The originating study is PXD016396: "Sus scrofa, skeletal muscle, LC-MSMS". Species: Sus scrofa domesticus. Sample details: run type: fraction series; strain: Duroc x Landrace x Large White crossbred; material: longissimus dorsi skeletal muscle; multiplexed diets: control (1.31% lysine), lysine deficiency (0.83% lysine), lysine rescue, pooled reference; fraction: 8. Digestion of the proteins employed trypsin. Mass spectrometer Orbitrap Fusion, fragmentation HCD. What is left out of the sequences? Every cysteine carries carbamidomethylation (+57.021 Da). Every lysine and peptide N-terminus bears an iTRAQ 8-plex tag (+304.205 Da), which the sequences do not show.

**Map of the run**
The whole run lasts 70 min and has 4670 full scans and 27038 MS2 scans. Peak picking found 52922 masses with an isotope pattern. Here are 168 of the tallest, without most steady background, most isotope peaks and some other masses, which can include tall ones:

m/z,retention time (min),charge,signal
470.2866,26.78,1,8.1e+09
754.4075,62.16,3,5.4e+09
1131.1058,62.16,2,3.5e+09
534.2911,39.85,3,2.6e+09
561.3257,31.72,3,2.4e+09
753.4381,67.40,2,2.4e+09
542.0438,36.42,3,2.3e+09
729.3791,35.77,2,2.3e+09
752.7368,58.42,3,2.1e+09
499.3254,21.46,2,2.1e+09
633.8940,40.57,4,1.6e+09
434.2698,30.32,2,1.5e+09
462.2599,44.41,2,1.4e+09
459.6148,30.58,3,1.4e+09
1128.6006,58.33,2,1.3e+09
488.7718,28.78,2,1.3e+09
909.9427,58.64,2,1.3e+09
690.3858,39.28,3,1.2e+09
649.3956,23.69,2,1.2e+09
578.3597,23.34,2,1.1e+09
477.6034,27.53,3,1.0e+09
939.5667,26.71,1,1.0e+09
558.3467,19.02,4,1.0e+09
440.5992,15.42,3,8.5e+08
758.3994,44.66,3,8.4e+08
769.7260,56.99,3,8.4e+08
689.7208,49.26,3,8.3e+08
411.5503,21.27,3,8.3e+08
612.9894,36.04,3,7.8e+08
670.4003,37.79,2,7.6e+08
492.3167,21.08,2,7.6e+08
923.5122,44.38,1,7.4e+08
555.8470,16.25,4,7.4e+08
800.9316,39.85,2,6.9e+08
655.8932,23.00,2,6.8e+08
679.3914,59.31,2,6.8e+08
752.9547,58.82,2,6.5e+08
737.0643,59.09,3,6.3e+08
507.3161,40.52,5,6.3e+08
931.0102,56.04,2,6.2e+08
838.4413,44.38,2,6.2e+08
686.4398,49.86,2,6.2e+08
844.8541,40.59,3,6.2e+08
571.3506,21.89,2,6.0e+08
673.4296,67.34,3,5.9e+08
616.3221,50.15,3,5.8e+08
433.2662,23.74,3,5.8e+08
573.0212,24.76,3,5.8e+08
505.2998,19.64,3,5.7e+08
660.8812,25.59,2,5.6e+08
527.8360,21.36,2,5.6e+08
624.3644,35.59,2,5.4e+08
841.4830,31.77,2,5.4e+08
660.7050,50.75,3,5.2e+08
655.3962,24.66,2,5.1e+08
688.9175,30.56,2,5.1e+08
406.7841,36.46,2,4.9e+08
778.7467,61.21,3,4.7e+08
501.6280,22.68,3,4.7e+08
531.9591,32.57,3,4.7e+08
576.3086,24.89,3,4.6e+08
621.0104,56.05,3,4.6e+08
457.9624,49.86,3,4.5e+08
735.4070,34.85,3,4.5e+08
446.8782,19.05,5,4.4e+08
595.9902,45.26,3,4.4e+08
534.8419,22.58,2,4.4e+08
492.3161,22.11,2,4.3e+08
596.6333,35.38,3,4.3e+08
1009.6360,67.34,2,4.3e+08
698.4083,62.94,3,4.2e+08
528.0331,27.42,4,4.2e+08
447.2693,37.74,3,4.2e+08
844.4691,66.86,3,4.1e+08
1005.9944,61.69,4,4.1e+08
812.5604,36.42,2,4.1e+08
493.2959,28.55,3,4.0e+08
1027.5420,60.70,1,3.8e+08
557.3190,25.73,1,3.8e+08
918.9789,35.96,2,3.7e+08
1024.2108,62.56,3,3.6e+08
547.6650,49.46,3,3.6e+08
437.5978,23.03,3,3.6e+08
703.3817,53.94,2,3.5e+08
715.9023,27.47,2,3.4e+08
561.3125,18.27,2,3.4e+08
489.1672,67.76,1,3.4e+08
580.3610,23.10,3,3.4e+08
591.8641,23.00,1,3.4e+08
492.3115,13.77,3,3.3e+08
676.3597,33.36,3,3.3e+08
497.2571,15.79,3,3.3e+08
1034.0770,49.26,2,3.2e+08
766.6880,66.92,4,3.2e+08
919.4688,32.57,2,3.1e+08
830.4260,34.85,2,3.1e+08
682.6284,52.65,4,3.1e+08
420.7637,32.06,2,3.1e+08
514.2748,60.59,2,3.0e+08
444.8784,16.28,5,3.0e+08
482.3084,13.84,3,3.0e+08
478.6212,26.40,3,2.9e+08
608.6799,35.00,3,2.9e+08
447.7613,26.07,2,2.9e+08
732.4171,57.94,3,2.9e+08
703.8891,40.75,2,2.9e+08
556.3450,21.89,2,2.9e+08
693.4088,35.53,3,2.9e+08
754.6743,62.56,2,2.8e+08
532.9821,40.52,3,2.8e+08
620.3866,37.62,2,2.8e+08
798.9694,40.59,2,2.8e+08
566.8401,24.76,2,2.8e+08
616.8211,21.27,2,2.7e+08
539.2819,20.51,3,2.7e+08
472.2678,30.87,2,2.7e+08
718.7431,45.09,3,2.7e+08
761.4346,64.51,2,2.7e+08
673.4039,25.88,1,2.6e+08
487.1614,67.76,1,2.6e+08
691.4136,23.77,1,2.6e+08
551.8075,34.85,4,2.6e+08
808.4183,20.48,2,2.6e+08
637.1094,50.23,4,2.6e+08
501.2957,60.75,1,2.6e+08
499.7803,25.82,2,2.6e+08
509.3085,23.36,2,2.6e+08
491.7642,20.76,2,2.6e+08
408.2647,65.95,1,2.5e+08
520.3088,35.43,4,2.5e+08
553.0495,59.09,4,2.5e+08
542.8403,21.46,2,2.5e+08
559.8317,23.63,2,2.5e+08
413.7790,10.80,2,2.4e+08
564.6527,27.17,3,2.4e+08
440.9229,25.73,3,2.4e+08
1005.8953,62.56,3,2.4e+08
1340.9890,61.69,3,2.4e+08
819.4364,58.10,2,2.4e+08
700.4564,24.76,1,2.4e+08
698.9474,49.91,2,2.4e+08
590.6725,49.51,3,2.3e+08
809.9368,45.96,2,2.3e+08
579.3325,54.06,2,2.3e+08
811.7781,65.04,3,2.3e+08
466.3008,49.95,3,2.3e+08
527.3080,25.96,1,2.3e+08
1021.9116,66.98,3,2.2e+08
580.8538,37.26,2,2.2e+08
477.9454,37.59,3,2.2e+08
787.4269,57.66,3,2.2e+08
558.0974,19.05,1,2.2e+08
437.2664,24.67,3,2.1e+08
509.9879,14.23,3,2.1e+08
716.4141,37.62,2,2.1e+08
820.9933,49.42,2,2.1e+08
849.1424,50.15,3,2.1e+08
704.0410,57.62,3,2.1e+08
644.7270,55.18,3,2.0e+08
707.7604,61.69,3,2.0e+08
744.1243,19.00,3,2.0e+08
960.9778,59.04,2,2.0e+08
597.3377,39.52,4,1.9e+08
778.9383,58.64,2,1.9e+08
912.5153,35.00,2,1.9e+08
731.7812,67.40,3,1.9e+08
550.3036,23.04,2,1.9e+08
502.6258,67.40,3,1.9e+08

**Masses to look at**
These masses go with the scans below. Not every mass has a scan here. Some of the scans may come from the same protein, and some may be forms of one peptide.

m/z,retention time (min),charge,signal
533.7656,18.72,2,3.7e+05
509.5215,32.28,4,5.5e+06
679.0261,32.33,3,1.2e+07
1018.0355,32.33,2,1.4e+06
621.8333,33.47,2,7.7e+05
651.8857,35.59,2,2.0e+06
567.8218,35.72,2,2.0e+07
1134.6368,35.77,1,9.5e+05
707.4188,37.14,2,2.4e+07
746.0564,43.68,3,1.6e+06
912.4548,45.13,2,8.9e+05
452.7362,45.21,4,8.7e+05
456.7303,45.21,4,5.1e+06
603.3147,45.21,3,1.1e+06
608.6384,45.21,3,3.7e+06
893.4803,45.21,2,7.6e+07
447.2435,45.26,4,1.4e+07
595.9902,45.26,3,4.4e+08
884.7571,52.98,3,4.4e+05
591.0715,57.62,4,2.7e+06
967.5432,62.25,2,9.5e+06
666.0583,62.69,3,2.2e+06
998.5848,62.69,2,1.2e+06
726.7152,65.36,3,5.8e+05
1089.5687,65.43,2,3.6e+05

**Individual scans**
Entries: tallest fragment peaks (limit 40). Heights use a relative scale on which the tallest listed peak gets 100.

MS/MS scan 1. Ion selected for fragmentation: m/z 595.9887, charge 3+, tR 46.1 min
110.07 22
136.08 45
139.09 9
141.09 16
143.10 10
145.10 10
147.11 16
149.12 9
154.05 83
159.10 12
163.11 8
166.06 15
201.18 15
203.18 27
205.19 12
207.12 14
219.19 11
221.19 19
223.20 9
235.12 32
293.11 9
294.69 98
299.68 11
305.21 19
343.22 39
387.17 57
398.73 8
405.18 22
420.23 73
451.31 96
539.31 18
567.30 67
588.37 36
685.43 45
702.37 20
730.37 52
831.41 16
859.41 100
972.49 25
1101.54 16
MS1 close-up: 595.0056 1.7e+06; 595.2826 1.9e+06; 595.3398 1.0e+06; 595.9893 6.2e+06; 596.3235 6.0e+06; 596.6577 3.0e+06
Interpretation: DFYELEPHK
Conf.: secure
Peak labels: y1 at 451.31 | y2 at 588.37 | y2^2 at 294.69 | y3 at 685.43 | y3^2 at 343.22 | b1 at 420.23 | b2 at 567.30 | b3 at 730.37 | b4 at 859.41 | b5 at 972.49 | b6 at 1101.54 | y4-H2O^2 at 398.73 | a2 at 539.31 | a3 at 702.37 | a4 at 831.41 | internal-PH-CO at 207.12 | internal-PH at 235.12 | internal-YE at 293.11 | imm(H) at 110.07 | imm(Y) at 136.08

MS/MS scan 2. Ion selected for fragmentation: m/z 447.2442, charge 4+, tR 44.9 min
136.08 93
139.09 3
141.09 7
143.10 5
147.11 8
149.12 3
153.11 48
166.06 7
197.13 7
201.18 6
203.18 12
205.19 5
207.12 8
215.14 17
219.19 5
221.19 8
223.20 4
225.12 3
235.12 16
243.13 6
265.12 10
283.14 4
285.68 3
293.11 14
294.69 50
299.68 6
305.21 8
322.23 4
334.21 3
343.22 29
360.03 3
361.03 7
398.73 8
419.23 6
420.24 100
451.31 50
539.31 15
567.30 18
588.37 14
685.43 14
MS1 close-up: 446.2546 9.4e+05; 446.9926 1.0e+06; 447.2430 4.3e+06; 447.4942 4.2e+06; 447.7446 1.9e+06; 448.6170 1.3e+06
The same neutral mass as scan 1, in a different charge state. Recurring here: that scan's b1, b2, y1, y2, y2^2, y3 and y3^2.
Interpretation: DFYELEPHK
Conf.: secure
Peak labels: y1 at 451.31 | y2 at 588.37 | y2^2 at 294.69 | y3 at 685.43 | y3^2 at 343.22 | b1 at 420.24 | b2 at 567.30 | y4-H2O^2 at 398.73 | a2 at 539.31 | internal-EL-CO at 215.14 | internal-EL-H2O at 225.12 | internal-EL at 243.13 | internal-YE-CO at 265.12 | internal-YE at 293.11 | imm(Y) at 136.08

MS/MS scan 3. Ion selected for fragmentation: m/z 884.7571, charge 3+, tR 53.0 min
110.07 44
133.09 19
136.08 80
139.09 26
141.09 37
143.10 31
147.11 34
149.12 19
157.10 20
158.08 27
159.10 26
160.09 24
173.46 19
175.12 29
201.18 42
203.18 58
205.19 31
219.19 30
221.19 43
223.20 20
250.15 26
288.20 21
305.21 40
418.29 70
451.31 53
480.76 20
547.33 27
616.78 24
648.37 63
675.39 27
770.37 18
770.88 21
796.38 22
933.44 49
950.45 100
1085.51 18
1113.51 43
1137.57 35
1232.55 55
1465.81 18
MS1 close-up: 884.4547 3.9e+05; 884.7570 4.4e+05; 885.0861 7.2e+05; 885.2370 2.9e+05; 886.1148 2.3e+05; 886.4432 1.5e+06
Interpretation: IEQCDYPPLPSDHYSEELR
Conf.: secure
Peak labels: y1 at 175.12 | y2 at 288.20 | y6 at 796.38 | y7 at 933.44 | y10 at 1232.55 | y10^2 at 616.78 | y13^2 at 770.37 | b1 at 418.29 | b2 at 547.33 | b3 at 675.39 | b5 at 950.45 | b6 at 1113.51 | imm(H) at 110.07 | imm(Y) at 136.08 | y13^2 isotope at 770.88

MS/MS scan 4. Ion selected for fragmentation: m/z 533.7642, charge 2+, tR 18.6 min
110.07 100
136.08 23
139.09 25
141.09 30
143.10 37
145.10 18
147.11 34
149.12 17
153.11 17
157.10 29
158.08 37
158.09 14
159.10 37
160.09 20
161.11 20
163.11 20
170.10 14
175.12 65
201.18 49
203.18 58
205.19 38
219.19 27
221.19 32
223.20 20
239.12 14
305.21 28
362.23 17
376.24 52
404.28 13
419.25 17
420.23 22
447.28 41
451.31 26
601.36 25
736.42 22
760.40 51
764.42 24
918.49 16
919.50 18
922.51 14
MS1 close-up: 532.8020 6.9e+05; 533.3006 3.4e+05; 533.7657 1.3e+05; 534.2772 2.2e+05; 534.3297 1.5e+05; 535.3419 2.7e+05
Interpretation: AAPGYHM(ox)
Conf.: uncertain
Close rivals: AAPGYH(ox)M (outside chance)
The doubt is over which residue is modified.
Peak labels (best match): b1 at 376.24 | b2 at 447.28 | b4 at 601.36 | b5 at 764.42 | a5 at 736.42 | imm(H) at 110.07 | imm(Y) at 136.08

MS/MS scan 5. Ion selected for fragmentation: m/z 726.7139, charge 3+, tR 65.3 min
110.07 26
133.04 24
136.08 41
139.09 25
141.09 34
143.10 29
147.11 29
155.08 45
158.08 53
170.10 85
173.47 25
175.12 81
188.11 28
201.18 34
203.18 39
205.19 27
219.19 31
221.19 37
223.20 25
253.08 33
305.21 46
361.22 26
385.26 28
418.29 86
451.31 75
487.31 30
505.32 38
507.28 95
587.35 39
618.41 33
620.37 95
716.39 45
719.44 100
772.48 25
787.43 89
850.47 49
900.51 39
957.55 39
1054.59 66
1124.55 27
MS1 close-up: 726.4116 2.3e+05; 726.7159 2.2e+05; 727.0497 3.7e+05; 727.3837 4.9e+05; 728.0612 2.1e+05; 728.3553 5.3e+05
Interpretation: W(ox)LVMCNPGLAEVIAER
Conf.: secure
Peak labels: y1 at 175.12 | y5 at 587.35 | y6 at 716.39 | y7 at 787.43 | y8 at 900.51 | y9 at 957.55 | y10 at 1054.59 | b1 at 507.28 | b2 at 620.37 | b3 at 719.44 | b4 at 850.47 | b6 at 1124.55 | internal-PG at 155.08 | imm(C(cam)) at 133.04

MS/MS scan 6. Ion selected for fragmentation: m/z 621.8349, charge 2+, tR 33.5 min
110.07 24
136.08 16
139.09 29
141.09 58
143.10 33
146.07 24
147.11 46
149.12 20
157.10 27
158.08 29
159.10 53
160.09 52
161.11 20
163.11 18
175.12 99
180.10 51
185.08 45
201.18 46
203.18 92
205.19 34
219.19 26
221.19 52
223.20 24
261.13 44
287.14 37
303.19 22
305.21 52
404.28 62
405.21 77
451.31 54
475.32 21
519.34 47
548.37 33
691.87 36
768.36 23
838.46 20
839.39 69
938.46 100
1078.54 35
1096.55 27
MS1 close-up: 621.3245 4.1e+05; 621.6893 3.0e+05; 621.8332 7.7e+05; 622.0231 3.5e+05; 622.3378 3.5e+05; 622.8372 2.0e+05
Interpretation: VAFTDTER
Conf.: probable
Peak labels: y1 at 175.12 | y3 at 405.21 | y6 at 768.36 | y7 at 839.39 | b1 at 404.28 | b2 at 475.32 | b5 at 838.46

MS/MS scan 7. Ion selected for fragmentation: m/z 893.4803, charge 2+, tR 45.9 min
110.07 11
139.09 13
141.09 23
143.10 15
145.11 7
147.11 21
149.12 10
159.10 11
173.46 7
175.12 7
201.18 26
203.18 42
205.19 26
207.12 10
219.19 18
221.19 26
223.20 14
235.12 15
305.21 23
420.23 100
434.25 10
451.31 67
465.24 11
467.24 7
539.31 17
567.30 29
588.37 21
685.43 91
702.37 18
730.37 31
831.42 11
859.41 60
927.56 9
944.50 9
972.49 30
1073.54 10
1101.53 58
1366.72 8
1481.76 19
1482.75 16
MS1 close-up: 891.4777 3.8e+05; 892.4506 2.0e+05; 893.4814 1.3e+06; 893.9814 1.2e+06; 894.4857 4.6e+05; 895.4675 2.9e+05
The same neutral mass as scan 2, at another charge. Shared peaks include that scan's b1, b2, y1, y2 and y3.
Interpretation: DFYELEPHK
Conf.: secure
Peak labels: y1 at 451.31 | y2 at 588.37 | y3 at 685.43 | y5 at 927.56 | y8 at 1366.72 | b1 at 420.23 | b2 at 567.30 | b3 at 730.37 | b4 at 859.41 | b5 at 972.49 | b6 at 1101.53 | a2 at 539.31 | a3 at 702.37 | a4 at 831.42 | a5 at 944.50 | a6 at 1073.54 | internal-PH-CO at 207.12 | internal-PH at 235.12 | imm(H) at 110.07

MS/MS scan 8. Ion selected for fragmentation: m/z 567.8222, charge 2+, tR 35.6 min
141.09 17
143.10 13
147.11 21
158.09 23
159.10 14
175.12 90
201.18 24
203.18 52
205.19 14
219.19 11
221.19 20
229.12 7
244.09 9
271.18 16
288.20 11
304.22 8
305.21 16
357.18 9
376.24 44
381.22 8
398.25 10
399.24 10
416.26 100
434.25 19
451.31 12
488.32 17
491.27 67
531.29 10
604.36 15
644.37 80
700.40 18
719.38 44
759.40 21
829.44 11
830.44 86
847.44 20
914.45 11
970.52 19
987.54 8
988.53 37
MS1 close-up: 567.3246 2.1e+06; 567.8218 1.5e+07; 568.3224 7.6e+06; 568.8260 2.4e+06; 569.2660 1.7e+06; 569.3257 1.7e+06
Interpretation: ADLDQLR
Conf.: probable
Peak labels: y1 at 175.12 | y2 at 288.20 | y3 at 416.26 | y4 at 531.29 | y5 at 644.37 | y6 at 759.40 | b2 at 491.27 | b3 at 604.36 | b4 at 719.38 | b5 at 847.44 | y1-NH3 at 158.09 | y2-NH3 at 271.18 | y3-H2O at 398.25 | y3-NH3 at 399.24 | b5-H2O at 829.44 | internal-DL at 229.12 | internal-DQ at 244.09 | internal-LDQ at 357.18

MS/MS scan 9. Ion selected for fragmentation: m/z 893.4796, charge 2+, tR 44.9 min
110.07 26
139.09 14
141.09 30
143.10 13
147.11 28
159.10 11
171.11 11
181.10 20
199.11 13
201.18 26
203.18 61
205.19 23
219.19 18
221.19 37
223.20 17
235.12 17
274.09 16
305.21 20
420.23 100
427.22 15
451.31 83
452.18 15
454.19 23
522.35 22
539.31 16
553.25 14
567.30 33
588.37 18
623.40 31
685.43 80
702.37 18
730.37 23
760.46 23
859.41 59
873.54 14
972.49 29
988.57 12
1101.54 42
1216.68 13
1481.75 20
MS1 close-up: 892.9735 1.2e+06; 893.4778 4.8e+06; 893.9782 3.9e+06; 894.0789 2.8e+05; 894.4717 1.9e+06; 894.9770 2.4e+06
Same neutral mass as scan 1, at another charge. The peaks in common include that scan's b2, b3, b4, b5, b6, y1, y2 and y3.
Interpretation: DFYELEPHK
Conf.: secure
Peak labels: y1 at 451.31 | y2 at 588.37 | y3 at 685.43 | b1 at 420.23 | b2 at 567.30 | b3 at 730.37 | b4 at 859.41 | b5 at 972.49 | b6 at 1101.54 | a2 at 539.31 | a3 at 702.37 | internal-PH at 235.12 | imm(H) at 110.07

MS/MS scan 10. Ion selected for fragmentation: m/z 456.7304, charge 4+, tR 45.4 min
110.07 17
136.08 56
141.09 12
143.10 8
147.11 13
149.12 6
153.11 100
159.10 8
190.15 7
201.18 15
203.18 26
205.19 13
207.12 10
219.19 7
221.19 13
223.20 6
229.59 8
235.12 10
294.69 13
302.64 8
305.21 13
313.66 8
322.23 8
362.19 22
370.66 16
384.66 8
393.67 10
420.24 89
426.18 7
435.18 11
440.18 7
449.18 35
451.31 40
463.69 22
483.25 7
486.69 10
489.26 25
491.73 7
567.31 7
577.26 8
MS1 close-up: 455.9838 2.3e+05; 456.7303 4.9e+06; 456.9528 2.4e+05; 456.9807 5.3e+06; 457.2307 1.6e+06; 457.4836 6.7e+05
Interpretation: no reliable match

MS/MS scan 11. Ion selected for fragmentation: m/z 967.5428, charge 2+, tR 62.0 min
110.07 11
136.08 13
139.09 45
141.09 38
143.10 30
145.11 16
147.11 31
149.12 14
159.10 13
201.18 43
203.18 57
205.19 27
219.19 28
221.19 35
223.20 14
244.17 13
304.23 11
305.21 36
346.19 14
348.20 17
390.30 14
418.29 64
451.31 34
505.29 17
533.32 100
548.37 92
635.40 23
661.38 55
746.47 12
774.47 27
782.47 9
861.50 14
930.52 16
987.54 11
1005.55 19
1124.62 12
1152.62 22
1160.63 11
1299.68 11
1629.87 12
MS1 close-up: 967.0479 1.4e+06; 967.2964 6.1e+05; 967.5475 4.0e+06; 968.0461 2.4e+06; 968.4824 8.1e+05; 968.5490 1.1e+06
Interpretation: IDQLSSGFFSPK
Conf.: secure
Peak labels: y1 at 451.31 | y2 at 548.37 | y3 at 635.40 | y4 at 782.47 | y8 at 1160.63 | b1 at 418.29 | b2 at 533.32 | b3 at 661.38 | b4 at 774.47 | b5 at 861.50 | b7 at 1005.55 | b8 at 1152.62 | b9 at 1299.68 | b6-H2O at 930.52 | b7-H2O at 987.54 | a1 at 390.30 | a4 at 746.47 | a8 at 1124.62

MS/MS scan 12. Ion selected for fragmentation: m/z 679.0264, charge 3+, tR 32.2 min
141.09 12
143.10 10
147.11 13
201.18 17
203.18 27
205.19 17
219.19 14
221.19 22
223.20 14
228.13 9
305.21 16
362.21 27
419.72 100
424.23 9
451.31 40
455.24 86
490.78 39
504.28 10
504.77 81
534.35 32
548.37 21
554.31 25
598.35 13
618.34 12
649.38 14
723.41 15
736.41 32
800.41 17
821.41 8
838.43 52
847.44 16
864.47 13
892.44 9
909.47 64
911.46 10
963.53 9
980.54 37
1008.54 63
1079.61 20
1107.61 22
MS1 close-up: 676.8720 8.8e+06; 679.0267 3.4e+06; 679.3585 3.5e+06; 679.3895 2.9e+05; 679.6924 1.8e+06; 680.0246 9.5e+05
Interpretation: RFDDAVVQSDM(ox)K
Conf.: secure
Peak labels: y1 at 451.31 | y2 at 598.35 | y4 at 800.41 | b3 at 723.41 | b3^2 at 362.21 | b4 at 838.43 | b4^2 at 419.72 | b5 at 909.47 | b5^2 at 455.24 | b6 at 1008.54 | b6^2 at 504.77 | b7 at 1107.61 | b7^2 at 554.31 | b8^2 at 618.34 | y2-CH4SO at 534.35 | y3-CH4SO at 649.38 | y4-CH4SO at 736.41 | y5-CH4SO at 864.47 | y6-CH4SO at 963.53 | b4-NH3 at 821.41 | b5-NH3 at 892.44 | a6 at 980.54 | a7 at 1079.61 | internal-VQ at 228.13

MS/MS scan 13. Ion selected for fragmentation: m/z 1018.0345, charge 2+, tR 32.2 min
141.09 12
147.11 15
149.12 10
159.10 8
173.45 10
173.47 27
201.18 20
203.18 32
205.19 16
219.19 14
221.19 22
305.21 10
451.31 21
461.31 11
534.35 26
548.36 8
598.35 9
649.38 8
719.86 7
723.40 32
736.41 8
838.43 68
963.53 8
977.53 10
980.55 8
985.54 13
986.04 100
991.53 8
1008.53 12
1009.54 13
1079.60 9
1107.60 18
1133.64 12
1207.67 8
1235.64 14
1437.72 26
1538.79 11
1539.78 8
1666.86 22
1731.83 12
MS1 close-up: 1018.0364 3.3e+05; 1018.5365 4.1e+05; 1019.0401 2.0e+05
The same neutral mass as scan 12, at another charge and at about the same time. Shared peaks include that scan's b3, b4, b6, b7, y1 and y2.
Interpretation: RFDDAVVQSDM(ox)K
Conf.: secure
Peak labels: y1 at 451.31 | y2 at 598.35 | b1 at 461.31 | b3 at 723.40 | b4 at 838.43 | b6 at 1008.53 | b7 at 1107.60 | b10 at 1437.72 | y2-CH4SO at 534.35 | y4-CH4SO at 736.41 | y6-CH4SO at 963.53 | y8-CH4SO at 1133.64 | a7 at 1079.60 | parent-CH4SO^2 at 986.04 | cleaved tag at 305.21 | b6 isotope at 1009.54

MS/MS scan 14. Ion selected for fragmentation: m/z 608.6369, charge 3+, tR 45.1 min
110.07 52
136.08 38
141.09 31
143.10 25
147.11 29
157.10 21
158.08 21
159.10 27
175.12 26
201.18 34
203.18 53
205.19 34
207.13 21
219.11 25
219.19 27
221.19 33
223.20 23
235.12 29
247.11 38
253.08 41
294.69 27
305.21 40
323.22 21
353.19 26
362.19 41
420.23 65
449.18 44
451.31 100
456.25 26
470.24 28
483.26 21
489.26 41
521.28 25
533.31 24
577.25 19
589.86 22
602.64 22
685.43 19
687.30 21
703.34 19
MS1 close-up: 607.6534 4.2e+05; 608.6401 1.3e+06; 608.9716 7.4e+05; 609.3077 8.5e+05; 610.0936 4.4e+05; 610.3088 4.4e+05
Relative to scan 2, this peptide measures about 37.94 Da heavier. Shared peaks include that scan's b1, y1, y2^2 and y3.
Interpretation: DFYELEPHK plus a calcium ion in place of two protons (+37.947 Da), site not determined
Conf.: probable
Peak labels: y1 at 451.31 | y2^2 at 294.69 | y3 at 685.43 | b1 at 420.23 | b8^2 at 687.30 | parent-H2O^3 at 602.64 | imm(H) at 110.07 | imm(Y) at 136.08 | cleaved tag at 305.21

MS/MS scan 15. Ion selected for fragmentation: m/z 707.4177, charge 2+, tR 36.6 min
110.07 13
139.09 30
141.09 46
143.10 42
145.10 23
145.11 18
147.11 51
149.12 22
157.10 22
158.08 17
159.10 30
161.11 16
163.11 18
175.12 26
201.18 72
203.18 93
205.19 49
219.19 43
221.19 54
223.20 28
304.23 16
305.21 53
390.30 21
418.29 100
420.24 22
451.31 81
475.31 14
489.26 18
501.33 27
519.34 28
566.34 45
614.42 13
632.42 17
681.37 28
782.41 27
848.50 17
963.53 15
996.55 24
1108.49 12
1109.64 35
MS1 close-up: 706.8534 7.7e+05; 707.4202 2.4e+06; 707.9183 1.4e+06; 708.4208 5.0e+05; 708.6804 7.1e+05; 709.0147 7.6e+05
Interpretation: ITITN(deam)DK
Conf.: secure
Peak labels: y1 at 451.31 | y2 at 566.34 | y3 at 681.37 | y4 at 782.41 | y6 at 996.55 | b1 at 418.29 | b2 at 519.34 | b3 at 632.42 | b5 at 848.50 | b2-H2O at 501.33 | b3-H2O at 614.42 | a1 at 390.30

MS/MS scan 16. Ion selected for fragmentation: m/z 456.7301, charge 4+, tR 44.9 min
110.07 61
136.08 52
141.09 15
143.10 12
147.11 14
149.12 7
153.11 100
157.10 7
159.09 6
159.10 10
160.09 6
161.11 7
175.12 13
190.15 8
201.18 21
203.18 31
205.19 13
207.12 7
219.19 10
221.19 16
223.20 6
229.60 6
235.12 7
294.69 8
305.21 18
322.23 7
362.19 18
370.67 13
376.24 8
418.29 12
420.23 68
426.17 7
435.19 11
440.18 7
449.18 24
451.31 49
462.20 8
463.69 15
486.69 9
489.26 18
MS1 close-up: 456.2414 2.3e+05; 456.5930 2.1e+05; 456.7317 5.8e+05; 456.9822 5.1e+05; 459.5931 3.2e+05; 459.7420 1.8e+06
Interpretation: no confident match

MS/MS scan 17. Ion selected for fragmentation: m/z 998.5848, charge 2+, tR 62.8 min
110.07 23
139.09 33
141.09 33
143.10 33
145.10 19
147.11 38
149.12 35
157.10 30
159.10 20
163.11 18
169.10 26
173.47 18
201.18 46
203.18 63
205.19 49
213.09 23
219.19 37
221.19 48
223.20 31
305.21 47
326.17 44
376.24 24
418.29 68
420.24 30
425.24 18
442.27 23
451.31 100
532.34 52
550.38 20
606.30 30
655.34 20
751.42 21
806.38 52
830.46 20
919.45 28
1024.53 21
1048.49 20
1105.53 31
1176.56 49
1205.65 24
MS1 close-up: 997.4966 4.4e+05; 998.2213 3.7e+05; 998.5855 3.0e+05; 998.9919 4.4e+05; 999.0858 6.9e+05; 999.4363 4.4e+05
Interpretation: INPNSLFDIQVK
Conf.: secure
Peak labels: y1 at 451.31 | y2 at 550.38 | b1 at 418.29 | b2 at 532.34 | b5 at 830.46 | b8 at 1205.65

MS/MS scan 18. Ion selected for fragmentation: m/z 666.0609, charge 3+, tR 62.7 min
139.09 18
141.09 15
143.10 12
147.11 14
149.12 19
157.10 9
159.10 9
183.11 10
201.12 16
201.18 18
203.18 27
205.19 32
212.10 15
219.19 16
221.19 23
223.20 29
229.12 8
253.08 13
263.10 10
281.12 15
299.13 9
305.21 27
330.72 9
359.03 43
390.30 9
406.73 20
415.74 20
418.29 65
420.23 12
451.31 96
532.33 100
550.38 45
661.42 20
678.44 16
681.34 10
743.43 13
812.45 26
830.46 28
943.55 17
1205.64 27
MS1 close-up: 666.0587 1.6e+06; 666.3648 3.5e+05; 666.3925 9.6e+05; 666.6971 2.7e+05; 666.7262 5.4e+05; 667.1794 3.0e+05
Same neutral mass as scan 17, at another charge and at about the same time. Shared peaks include scan 17's b1, b2, b5, b8, y1 and y2.
Interpretation: INPNSLFDIQVK
Conf.: secure
Peak labels: y1 at 451.31 | y2 at 550.38 | y3 at 678.44 | b1 at 418.29 | b2 at 532.33 | b4 at 743.43 | b5 at 830.46 | b6 at 943.55 | b8 at 1205.64 | y3-NH3 at 661.42 | b5-H2O at 812.45 | a1 at 390.30 | internal-SL-H2O at 183.11 | internal-SL at 201.12 | internal-NP at 212.10 | internal-DI at 229.12 | internal-FD at 263.10 | internal-PNS-H2O at 281.12 | internal-PNS at 299.13

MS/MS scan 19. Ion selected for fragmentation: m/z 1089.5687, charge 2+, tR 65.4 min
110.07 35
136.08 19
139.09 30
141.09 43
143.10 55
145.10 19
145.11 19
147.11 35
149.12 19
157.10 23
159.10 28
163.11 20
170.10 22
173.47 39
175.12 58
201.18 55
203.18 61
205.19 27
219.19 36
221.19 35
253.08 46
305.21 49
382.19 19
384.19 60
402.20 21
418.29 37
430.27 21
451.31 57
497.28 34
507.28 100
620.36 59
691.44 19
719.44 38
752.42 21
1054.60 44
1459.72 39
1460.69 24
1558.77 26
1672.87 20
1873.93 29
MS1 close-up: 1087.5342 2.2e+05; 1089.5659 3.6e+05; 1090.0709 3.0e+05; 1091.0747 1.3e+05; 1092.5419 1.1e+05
Interpretation: W(ox)LVMCNPGLAEVIAER
Conf.: uncertain
Peak labels: y1 at 175.12 | y10 at 1054.60 | y13 at 1459.72 | y14 at 1558.77 | b1 at 507.28 | b2 at 620.36 | b3 at 719.44 | b12-H2O at 1672.87 | a3 at 691.44

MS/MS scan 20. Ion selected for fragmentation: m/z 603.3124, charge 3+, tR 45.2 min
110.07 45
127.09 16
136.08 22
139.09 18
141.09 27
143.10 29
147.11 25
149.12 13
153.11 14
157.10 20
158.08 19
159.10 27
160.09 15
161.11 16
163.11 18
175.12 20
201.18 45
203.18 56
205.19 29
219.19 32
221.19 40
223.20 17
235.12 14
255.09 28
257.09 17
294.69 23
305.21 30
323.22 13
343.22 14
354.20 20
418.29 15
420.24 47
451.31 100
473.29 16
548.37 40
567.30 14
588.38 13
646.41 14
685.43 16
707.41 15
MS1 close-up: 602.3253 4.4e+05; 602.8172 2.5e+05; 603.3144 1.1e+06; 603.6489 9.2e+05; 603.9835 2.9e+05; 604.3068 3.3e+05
Compared with scan 2, the neutral mass is about 21.97 Da heavier. Shared peaks include that scan's b1, b2, y1, y2, y2^2, y3 and y3^2.
Interpretation: DFYELEPHK with a sodium ion in place of a proton (+21.982 Da); the site is not settled
Conf.: probable
Peak labels: y1 at 451.31 | y2 at 588.38 | y2^2 at 294.69 | y3 at 685.43 | y3^2 at 343.22 | b1 at 420.24 | b2 at 567.30 | imm(H) at 110.07 | imm(Y) at 136.08 | cleaved tag at 305.21

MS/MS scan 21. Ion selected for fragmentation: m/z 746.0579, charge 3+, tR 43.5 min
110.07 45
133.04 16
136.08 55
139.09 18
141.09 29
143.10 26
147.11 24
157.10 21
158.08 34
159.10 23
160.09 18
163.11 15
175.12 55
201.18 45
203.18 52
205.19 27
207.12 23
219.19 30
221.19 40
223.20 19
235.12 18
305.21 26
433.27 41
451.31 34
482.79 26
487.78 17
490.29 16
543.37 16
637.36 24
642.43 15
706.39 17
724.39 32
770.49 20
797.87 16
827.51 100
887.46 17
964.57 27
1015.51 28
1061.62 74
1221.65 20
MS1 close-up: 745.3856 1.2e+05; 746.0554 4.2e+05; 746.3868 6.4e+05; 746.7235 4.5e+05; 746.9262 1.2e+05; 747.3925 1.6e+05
Interpretation: QGFSYQCPHGQVVVAVR
Conf.: secure
Peak labels: y1 at 175.12 | y5 at 543.37 | y6 at 642.43 | y7 at 770.49 | y8 at 827.51 | y9 at 964.57 | y9^2 at 482.79 | y10 at 1061.62 | y11 at 1221.65 | b1 at 433.27 | b2 at 490.29 | b3 at 637.36 | b4 at 724.39 | b5 at 887.46 | b6 at 1015.51 | b11^2 at 797.87 | b4-H2O at 706.39 | internal-PH-CO at 207.12 | internal-PH at 235.12 | imm(H) at 110.07 | imm(C(cam)) at 133.04 | imm(Y) at 136.08

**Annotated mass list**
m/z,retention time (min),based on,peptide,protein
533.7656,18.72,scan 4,AAPGYHM(ox) (site uncertain),"Alpha-1,4 glucan phosphorylase (A0A8D1BTD3)"
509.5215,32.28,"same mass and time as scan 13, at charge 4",RFDDAVVQSDM(ox)K,HSPA8
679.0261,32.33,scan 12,RFDDAVVQSDM(ox)K,HSPA8
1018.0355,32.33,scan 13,RFDDAVVQSDM(ox)K,HSPA8
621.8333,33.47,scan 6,VAFTDTER,HSPA8 (or a close relative)
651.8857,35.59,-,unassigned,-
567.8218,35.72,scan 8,ADLDQLR,"Alpha-1,4 glucan phosphorylase (A0A8D1BTD3)"
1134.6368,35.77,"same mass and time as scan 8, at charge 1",ADLDQLR,"Alpha-1,4 glucan phosphorylase (A0A8D1BTD3)"
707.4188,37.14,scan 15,ITITN(deam)DK,HSPA8 (or a close relative)
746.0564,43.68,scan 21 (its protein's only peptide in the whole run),QGFSYQCPHGQVVVAVR,DPT (rests on one peptide)
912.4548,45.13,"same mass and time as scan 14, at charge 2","DFYELEPHK plus a calcium ion in place of two protons (+37.947 Da), site not determined","Alpha-1,4 glucan phosphorylase (A0A8D1BTD3)"
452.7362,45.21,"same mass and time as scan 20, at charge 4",DFYELEPHK + a sodium ion in place of a proton (+21.982 Da) (site open),"Alpha-1,4 glucan phosphorylase (A0A8D1BTD3)"
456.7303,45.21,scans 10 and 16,unassigned,-
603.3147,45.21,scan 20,DFYELEPHK with a sodium ion in place of a proton (+21.982 Da) (unlocalised),"Alpha-1,4 glucan phosphorylase (A0A8D1BTD3)"
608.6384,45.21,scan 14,"DFYELEPHK and a calcium ion in place of two protons (+37.947 Da), position not fixed by the fragments","Alpha-1,4 glucan phosphorylase (A0A8D1BTD3)"
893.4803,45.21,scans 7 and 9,DFYELEPHK,"Alpha-1,4 glucan phosphorylase (A0A8D1BTD3)"
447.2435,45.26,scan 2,DFYELEPHK,"Alpha-1,4 glucan phosphorylase (A0A8D1BTD3)"
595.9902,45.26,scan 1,DFYELEPHK,"Alpha-1,4 glucan phosphorylase (A0A8D1BTD3)"
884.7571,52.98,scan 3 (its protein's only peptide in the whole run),IEQCDYPPLPSDHYSEELR,NEK7 (rests on one peptide)
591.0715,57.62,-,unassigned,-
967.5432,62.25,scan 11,IDQLSSGFFSPK,"Alpha-1,4 glucan phosphorylase (A0A8D1BTD3)"
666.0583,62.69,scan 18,INPNSLFDIQVK,"Alpha-1,4 glucan phosphorylase (A0A8D1BTD3)"
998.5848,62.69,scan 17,INPNSLFDIQVK,"Alpha-1,4 glucan phosphorylase (A0A8D1BTD3)"
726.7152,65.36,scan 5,W(ox)LVMCNPGLAEVIAER,"Alpha-1,4 glucan phosphorylase (A0A8D1BTD3)"
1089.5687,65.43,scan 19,W(ox)LVMCNPGLAEVIAER (only a guess),"Alpha-1,4 glucan phosphorylase (A0A8D1BTD3), if the peptide is right"

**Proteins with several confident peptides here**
- Scans 1, 2, 4, 5, 7, 8, 9, 11, 14, 17, 18 and 20: 6 peptides of Alpha-1,4 glucan phosphorylase (A0A8D1BTD3). These scans cover residues 505-513, 526-541, 548-554, 592-603, 644-650 and 777-788 of its 876 residues. Scan 19 may belong here too.
- Scans 6, 12, 13 and 15: 3 peptides of Heat shock protein family A (Hsp70) member 8 (HSPA8, A0A286ZWK2). These scans cover residues 76-83, 111-122 and 548-554 of its 693 residues. 2 of the peptides could also come from a close relative.